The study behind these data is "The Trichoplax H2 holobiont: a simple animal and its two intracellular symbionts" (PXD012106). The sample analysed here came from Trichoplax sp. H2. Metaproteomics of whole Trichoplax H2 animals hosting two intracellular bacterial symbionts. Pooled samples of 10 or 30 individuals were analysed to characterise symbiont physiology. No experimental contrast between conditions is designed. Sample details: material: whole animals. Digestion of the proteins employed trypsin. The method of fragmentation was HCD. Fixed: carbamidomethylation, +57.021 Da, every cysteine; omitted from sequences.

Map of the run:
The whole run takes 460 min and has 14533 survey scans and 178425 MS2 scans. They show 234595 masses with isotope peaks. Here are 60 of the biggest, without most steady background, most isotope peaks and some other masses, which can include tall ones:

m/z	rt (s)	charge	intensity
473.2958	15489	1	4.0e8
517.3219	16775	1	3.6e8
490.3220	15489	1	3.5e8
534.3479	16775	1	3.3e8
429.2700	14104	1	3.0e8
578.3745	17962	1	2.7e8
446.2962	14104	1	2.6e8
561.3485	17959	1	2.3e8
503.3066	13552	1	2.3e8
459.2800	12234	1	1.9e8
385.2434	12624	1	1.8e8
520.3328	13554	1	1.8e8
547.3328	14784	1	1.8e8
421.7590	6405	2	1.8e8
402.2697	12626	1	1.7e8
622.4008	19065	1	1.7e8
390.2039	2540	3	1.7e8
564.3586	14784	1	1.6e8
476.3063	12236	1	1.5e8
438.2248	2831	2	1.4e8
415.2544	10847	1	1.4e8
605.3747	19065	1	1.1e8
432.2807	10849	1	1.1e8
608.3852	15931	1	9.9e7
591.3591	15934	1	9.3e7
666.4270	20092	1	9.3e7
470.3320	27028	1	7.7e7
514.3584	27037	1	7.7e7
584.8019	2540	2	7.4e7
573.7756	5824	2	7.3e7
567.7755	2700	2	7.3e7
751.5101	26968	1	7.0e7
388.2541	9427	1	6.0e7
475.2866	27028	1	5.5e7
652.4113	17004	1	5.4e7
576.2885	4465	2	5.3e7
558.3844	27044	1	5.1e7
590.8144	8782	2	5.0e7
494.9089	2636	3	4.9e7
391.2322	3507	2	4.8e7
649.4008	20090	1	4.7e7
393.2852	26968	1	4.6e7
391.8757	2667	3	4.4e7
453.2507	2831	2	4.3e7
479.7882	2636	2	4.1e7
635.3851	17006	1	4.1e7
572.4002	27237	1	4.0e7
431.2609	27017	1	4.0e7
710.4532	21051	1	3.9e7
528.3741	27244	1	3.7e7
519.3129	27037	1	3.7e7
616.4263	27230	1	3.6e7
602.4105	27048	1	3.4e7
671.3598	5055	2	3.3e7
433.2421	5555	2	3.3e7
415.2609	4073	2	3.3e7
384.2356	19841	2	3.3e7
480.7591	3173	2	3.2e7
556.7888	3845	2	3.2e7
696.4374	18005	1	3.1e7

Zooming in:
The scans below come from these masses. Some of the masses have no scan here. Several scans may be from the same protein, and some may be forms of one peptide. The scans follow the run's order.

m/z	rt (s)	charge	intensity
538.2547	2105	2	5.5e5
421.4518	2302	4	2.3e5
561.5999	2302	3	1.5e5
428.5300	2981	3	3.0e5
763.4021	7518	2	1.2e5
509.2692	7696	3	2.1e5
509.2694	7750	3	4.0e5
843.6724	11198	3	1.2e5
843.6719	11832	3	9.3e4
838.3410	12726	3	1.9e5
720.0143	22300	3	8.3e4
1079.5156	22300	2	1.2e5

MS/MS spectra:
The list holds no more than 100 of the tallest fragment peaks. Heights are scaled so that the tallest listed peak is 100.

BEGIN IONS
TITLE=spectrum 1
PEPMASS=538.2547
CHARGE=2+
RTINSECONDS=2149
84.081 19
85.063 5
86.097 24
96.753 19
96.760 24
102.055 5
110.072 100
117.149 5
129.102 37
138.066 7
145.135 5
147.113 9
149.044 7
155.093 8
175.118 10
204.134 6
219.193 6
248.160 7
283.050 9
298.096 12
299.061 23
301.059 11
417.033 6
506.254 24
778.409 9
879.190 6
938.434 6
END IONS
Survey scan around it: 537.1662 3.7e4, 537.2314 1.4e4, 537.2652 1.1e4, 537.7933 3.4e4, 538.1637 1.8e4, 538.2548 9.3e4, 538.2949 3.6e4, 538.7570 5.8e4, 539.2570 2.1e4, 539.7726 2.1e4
Top hit: HCVTVM[+15.9949]QGK 99%
From: Lethal giant larvae homologue 2 domain-containing protein (TRIADDRAFT_31093, B3S8G3, Trichoplax adhaerens)
Explained peaks: 147.113 (y1), 204.134 (y2), 778.409 (y7), 938.434 (y8), 298.096 (b2), 129.102 (y1-H2O), 506.254 (p-CH4SO 2+), 84.081 (immonium K-NH3), 110.072 (immonium H)

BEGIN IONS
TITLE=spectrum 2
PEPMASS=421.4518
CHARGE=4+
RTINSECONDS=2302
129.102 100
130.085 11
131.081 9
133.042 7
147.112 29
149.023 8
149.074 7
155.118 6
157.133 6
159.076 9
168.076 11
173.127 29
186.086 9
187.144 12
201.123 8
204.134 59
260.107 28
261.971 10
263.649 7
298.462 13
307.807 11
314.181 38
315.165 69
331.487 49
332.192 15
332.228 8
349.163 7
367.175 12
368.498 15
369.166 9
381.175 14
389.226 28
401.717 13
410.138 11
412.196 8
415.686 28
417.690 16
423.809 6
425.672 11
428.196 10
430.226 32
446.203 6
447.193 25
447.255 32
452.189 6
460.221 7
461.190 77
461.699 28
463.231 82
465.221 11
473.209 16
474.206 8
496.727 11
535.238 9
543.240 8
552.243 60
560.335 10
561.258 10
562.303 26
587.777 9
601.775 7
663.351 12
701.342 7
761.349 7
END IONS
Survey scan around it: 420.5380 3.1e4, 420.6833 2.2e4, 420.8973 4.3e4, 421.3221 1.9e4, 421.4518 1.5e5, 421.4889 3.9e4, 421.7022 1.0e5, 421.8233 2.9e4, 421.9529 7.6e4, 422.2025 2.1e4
Top hit: ASHGDRHCVTVMQGK 99%
From: Lethal giant larvae homologue 2 domain-containing protein (TRIADDRAFT_31093, B3S8G3, Trichoplax adhaerens)
Explained peaks: 147.112 (y1), 204.134 (y2), 332.192 (y3), 463.231 (y4), 562.303 (y5), 663.351 (y6), 159.076 (b2), 761.349 (b7), 381.175 (b7 2+), 461.190 (b8 2+), 561.258 (b10 2+), 129.102 (y1-H2O), 130.085 (y1-NH3), 314.181 (y3-H2O), 315.165 (y3-NH3), 446.203 (y4-NH3), 168.076 (b4-H2O 2+), 452.189 (b8-H2O 2+), 552.243 (b10-H2O 2+), 601.775 (b11-H2O 2+), 131.081 (a2), 173.127 (internal VT-CO), 186.086 (internal QG), 201.123 (internal VT), 260.107 (internal CV), 460.221 (internal CVTV), 133.042 (immonium C(cam))

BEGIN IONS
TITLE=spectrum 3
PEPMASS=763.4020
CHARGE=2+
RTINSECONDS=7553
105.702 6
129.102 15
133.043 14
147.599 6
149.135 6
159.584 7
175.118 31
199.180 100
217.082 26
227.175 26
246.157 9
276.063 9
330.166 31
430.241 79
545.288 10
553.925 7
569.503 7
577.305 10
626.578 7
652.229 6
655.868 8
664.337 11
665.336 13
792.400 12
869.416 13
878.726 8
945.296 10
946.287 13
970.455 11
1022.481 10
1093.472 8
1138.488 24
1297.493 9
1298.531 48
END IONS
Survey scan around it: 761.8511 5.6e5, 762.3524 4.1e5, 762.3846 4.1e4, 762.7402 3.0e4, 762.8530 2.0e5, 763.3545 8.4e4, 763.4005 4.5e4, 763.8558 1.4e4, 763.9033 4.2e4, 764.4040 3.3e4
Top hit: SELLLTGHQDGSIR 90%
From: Lethal giant larvae homologue 2 domain-containing protein (TRIADDRAFT_31093, B3S8G3, Trichoplax adhaerens)
Explained peaks: 175.118 (y1), 869.416 (y8), 970.455 (y9), 217.082 (b2), 330.166 (b3)
Likely co-fragmented peptide: IICDNDQSFPSAR, 2+, precursor 761.85. Ions: 227.175 (b2), 246.157 (y2), 430.241 (y4), 577.305 (y5), 664.337 (y6), 792.400 (y7)

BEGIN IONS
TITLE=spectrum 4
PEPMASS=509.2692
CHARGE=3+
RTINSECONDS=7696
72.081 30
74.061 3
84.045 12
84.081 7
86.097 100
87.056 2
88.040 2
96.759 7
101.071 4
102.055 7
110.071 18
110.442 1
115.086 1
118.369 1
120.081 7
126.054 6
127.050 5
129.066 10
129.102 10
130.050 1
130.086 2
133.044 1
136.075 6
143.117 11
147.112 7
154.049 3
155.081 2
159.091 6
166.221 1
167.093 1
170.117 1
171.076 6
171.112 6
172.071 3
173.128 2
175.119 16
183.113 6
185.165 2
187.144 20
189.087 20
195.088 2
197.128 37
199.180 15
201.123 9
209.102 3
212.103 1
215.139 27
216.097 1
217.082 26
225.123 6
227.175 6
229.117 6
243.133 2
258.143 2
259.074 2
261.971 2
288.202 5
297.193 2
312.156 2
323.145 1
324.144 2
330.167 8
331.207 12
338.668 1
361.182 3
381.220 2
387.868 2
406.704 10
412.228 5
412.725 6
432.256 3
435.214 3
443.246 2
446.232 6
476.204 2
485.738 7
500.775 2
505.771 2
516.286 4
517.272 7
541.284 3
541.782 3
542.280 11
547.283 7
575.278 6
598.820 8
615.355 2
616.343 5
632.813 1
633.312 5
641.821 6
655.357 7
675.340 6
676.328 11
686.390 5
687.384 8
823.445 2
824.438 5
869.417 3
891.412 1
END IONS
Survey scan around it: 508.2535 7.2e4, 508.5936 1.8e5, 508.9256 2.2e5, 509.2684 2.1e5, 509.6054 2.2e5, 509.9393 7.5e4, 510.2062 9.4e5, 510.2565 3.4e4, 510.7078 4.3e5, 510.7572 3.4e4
The same neutral mass as scan 3, in a different charge state, but 2 min later. Recurring here: scan 3's b2, b3, y1 and y8.
Top hit: SELLLTGHQDGSIR 99%
From: Lethal giant larvae homologue 2 domain-containing protein (TRIADDRAFT_31093, B3S8G3, Trichoplax adhaerens)
Explained peaks: 175.119 (y1), 288.202 (y2), 432.256 (y4), 547.283 (y5), 675.340 (y6), 406.704 (y7 2+), 869.417 (y8), 435.214 (y8 2+), 485.738 (y9 2+), 542.280 (y10 2+), 598.820 (y11 2+), 655.357 (y12 2+), 217.082 (b2), 330.167 (b3), 443.246 (b4), 312.156 (b3-H2O), 189.087 (a2), 258.143 (internal GSI), 323.145 (internal GHQ), 74.061 (immonium T), 84.045 (immonium E-H2O), 86.097 (immonium L/I), 88.040 (immonium D), 101.071 (immonium Q), 102.055 (immonium E), 110.071 (immonium H)
Likely co-fragmented peptide: EIGNTWHAVANGVR, 3+, precursor 508.59. Ions: 243.133 (b2), 331.207 (y3), 516.286 (y5), 615.355 (y6), 686.390 (y7)

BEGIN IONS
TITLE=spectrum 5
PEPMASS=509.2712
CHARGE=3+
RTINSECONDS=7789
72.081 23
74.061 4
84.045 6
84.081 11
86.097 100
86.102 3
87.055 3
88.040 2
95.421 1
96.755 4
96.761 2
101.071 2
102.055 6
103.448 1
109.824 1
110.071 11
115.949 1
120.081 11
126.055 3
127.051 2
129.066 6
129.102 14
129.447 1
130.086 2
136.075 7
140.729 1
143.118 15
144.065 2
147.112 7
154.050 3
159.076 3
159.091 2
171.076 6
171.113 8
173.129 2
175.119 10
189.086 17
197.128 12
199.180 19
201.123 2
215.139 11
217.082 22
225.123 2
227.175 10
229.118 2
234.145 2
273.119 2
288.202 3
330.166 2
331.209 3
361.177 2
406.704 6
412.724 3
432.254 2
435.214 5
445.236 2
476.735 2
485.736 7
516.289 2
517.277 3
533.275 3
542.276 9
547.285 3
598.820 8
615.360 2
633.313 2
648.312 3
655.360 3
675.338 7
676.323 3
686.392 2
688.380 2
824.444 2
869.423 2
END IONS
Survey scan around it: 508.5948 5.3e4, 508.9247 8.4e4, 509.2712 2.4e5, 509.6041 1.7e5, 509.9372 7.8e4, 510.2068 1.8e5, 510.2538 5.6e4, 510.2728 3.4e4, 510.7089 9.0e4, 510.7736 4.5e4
Same neutral mass as scan 3, at another charge, but 4 min later. Recurring here: that scan's b2, b3, y1 and y8.
Top hit: SELLLTGHQDGSIR 99%
From: Lethal giant larvae homologue 2 domain-containing protein (TRIADDRAFT_31093, B3S8G3, Trichoplax adhaerens)
Explained peaks: 175.119 (y1), 288.202 (y2), 432.254 (y4), 547.285 (y5), 675.338 (y6), 406.704 (y7 2+), 869.423 (y8), 435.214 (y8 2+), 485.736 (y9 2+), 542.276 (y10 2+), 598.820 (y11 2+), 655.360 (y12 2+), 217.082 (b2), 330.166 (b3), 476.735 (y9-H2O 2+), 533.275 (y10-H2O 2+), 189.086 (a2), 159.076 (internal TG), 173.129 (internal SI-CO), 197.128 (internal LT-H2O), 199.180 (internal LL-CO), 201.123 (internal SI), 215.139 (internal LT), 227.175 (internal LL), 74.061 (immonium T), 84.045 (immonium E-H2O), 86.097 (immonium L/I), 88.040 (immonium D), 101.071 (immonium Q), 102.055 (immonium E), 110.071 (immonium H)

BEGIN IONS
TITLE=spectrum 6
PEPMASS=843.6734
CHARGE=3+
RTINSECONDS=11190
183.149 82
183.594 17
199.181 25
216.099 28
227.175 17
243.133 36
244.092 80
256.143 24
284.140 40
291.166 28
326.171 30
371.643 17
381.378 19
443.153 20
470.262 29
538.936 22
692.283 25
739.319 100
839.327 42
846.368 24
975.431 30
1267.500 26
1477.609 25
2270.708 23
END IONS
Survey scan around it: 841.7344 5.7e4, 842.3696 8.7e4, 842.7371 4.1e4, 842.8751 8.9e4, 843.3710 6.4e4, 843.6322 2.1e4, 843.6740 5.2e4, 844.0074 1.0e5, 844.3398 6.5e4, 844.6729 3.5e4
Top hit: NEYSDCPWPIDGGQAM[+15.9949]NSDSNR 60%
From: Lethal giant larvae homologue 2 domain-containing protein (TRIADDRAFT_31093, B3S8G3, Trichoplax adhaerens), if the peptide is right
Explained peaks: 692.283 (y6), 839.327 (y7), 1267.500 (y12), 1477.609 (y14), 739.319 (y14 2+), 244.092 (b2), 846.368 (y8-CH4SO), 216.099 (a2), 256.143 (internal PW-CO), 284.140 (internal PW), 326.171 (internal PID)

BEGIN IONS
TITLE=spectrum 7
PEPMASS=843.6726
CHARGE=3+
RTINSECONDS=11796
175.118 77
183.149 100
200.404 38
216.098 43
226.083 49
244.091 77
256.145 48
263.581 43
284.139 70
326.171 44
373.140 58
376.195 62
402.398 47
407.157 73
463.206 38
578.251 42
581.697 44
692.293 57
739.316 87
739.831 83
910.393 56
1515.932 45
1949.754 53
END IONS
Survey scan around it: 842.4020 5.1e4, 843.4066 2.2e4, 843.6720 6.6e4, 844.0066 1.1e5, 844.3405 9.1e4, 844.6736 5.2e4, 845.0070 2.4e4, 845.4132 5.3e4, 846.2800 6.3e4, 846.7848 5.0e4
Top hit: NEYSDCPWPIDGGQAM[+15.9949]NSDSNR 90%
From: Lethal giant larvae homologue 2 domain-containing protein (TRIADDRAFT_31093, B3S8G3, Trichoplax adhaerens)
Explained peaks: 175.118 (y1), 376.195 (y3), 578.251 (y5), 692.293 (y6), 739.316 (y14 2+), 244.091 (b2), 407.157 (b3), 226.083 (b2-H2O), 216.098 (a2), 256.145 (internal PW-CO), 284.139 (internal PW), 326.171 (internal PID)

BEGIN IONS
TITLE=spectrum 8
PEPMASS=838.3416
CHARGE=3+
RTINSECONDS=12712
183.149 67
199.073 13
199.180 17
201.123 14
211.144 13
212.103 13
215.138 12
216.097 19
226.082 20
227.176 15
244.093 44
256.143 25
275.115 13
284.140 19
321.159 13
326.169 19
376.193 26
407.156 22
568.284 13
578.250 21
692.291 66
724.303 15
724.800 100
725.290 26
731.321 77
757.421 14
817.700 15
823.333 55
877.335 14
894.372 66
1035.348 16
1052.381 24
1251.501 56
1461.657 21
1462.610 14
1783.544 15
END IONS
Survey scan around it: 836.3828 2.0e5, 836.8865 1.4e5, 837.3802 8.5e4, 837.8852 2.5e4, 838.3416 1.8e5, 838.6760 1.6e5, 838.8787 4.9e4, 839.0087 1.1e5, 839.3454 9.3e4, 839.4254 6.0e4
Relative to scan 7, the neutral mass is about 15.99 Da lighter. The peaks in common include scan 7's b2, b3, y3, y5 and y6. Moved by the same mass, divided by the ion's charge: scan 7's y14 2+ to 731.321.
Top hit: NEYSDCPWPIDGGQAMNSDSNR 90%
From: Lethal giant larvae homologue 2 domain-containing protein (TRIADDRAFT_31093, B3S8G3, Trichoplax adhaerens)
Explained peaks: 376.193 (y3), 578.250 (y5), 692.291 (y6), 823.333 (y7), 894.372 (y8), 1251.501 (y12), 731.321 (y14 2+), 244.093 (b2), 407.156 (b3), 1052.381 (b8), 226.082 (b2-H2O), 1035.348 (b8-NH3), 216.097 (a2), 183.149 (internal PI-CO), 211.144 (internal PI), 256.143 (internal PW-CO), 284.140 (internal PW), 326.169 (internal PID)

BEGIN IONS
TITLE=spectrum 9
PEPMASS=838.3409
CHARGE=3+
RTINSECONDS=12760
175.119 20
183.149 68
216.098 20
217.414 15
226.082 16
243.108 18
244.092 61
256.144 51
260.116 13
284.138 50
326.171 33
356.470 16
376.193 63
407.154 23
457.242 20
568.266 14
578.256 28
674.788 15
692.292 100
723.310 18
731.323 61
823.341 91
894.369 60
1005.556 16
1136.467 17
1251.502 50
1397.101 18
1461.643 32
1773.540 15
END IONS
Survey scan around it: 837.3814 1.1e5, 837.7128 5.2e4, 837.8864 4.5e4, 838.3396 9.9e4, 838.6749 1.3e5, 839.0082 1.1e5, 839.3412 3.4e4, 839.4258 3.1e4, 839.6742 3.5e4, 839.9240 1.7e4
The same precursor as scan 8. The peaks in common include scan 8's b3, y3, y5, y6, y7, y8, y12 and y14 2+.
Top hit: NEYSDCPWPIDGGQAMNSDSNR 99%
From: Lethal giant larvae homologue 2 domain-containing protein (TRIADDRAFT_31093, B3S8G3, Trichoplax adhaerens)
Explained peaks: 175.119 (y1), 376.193 (y3), 578.256 (y5), 692.292 (y6), 823.341 (y7), 894.369 (y8), 1136.467 (y11), 1251.502 (y12), 1461.643 (y14), 731.323 (y14 2+), 244.092 (b2), 407.154 (b3), 226.082 (b2-H2O), 216.098 (a2), 243.108 (internal GGQ), 256.144 (internal PW-CO), 284.138 (internal PW), 326.171 (internal PID)

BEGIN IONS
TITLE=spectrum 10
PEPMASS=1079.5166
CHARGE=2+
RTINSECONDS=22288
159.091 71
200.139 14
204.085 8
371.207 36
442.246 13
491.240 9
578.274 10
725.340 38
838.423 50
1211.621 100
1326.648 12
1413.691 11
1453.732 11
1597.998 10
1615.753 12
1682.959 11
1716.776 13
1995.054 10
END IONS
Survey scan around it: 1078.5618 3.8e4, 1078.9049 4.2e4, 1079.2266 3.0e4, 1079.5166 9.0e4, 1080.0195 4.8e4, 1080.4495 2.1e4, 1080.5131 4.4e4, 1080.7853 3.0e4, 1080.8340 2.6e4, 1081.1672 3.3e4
Top hit: IAWATSDSDPYIIFSGGMAR 99%
From: Lethal giant larvae homologue 2 domain-containing protein (TRIADDRAFT_31093, B3S8G3, Trichoplax adhaerens)
Explained peaks: 491.240 (y5), 578.274 (y6), 725.340 (y7), 838.423 (y8), 1211.621 (y11), 1326.648 (y12), 1413.691 (y13), 1615.753 (y15), 1716.776 (y16), 371.207 (b3), 442.246 (b4), 159.091 (immonium W)

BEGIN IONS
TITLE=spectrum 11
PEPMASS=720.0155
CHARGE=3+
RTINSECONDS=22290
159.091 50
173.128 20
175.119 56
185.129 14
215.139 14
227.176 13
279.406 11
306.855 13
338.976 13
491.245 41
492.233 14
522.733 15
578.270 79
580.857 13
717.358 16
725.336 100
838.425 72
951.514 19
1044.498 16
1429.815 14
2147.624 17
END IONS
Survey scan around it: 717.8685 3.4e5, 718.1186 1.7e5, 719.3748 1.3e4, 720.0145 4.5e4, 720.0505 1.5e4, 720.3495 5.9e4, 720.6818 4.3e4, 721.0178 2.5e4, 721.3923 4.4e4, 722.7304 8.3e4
Same neutral mass as scan 10, in a different charge state and at about the same time. The peaks in common include that scan's y5, y6, y7 and y8.
Top hit: IAWATSDSDPYIIFSGGMAR 90%
From: Lethal giant larvae homologue 2 domain-containing protein (TRIADDRAFT_31093, B3S8G3, Trichoplax adhaerens)
Explained peaks: 175.119 (y1), 491.245 (y5), 578.270 (y6), 725.336 (y7), 838.425 (y8), 951.514 (y9), 185.129 (b2), 227.176 (internal II), 159.091 (immonium W)

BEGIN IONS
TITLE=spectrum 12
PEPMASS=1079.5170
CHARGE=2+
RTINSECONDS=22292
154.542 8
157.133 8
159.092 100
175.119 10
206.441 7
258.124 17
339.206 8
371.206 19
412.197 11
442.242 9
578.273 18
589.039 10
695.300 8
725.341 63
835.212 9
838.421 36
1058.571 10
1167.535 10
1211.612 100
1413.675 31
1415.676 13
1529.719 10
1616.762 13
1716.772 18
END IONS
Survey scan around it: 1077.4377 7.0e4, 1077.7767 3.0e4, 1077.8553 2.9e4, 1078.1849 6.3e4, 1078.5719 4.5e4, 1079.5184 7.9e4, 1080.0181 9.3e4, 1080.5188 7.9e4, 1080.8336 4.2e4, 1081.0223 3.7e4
Same precursor as scan 10 and at about the same time. Shared peaks include scan 10's b3, b4, y6, y7, y8, y11, y13 and y16.
Top hit: IAWATSDSDPYIIFSGGMAR 90%
From: Lethal giant larvae homologue 2 domain-containing protein (TRIADDRAFT_31093, B3S8G3, Trichoplax adhaerens)
Explained peaks: 175.119 (y1), 578.273 (y6), 725.341 (y7), 838.421 (y8), 1211.612 (y11), 1413.675 (y13), 1716.772 (y16), 371.206 (b3), 442.242 (b4), 1415.676 (b13-H2O), 157.133 (a2), 258.124 (internal AW), 159.092 (immonium W)

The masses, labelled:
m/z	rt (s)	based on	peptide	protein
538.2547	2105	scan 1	HCVTVM[+15.9949]QGK	Lethal giant larvae homologue 2 domain-containing protein (B3S8G3)
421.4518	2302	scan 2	ASHGDRHCVTVMQGK	Lethal giant larvae homologue 2 domain-containing protein (B3S8G3)
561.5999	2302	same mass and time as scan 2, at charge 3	ASHGDRHCVTVMQGK	Lethal giant larvae homologue 2 domain-containing protein (B3S8G3)
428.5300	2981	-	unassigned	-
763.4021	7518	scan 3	SELLLTGHQDGSIR	Lethal giant larvae homologue 2 domain-containing protein (B3S8G3)
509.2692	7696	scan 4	SELLLTGHQDGSIR	Lethal giant larvae homologue 2 domain-containing protein (B3S8G3)
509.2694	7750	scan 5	SELLLTGHQDGSIR	Lethal giant larvae homologue 2 domain-containing protein (B3S8G3)
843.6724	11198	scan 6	NEYSDCPWPIDGGQAM[+15.9949]NSDSNR (uncertain)	Lethal giant larvae homologue 2 domain-containing protein (B3S8G3), if the peptide is right
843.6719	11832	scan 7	NEYSDCPWPIDGGQAM[+15.9949]NSDSNR	Lethal giant larvae homologue 2 domain-containing protein (B3S8G3)
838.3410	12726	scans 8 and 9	NEYSDCPWPIDGGQAMNSDSNR	Lethal giant larvae homologue 2 domain-containing protein (B3S8G3)
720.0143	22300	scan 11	IAWATSDSDPYIIFSGGMAR	Lethal giant larvae homologue 2 domain-containing protein (B3S8G3)
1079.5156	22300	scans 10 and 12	IAWATSDSDPYIIFSGGMAR	Lethal giant larvae homologue 2 domain-containing protein (B3S8G3)

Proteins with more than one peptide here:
- Scans 1, 2, 3, 4, 5, 7, 8, 9, 10, 11 and 12: 5 peptides of Lethal giant larvae homologue 2 domain-containing protein (TRIADDRAFT_31093, B3S8G3, Trichoplax adhaerens). These scans cover residues 250-284 and 374-409 of its 900 residues. Scan 6 may belong here too.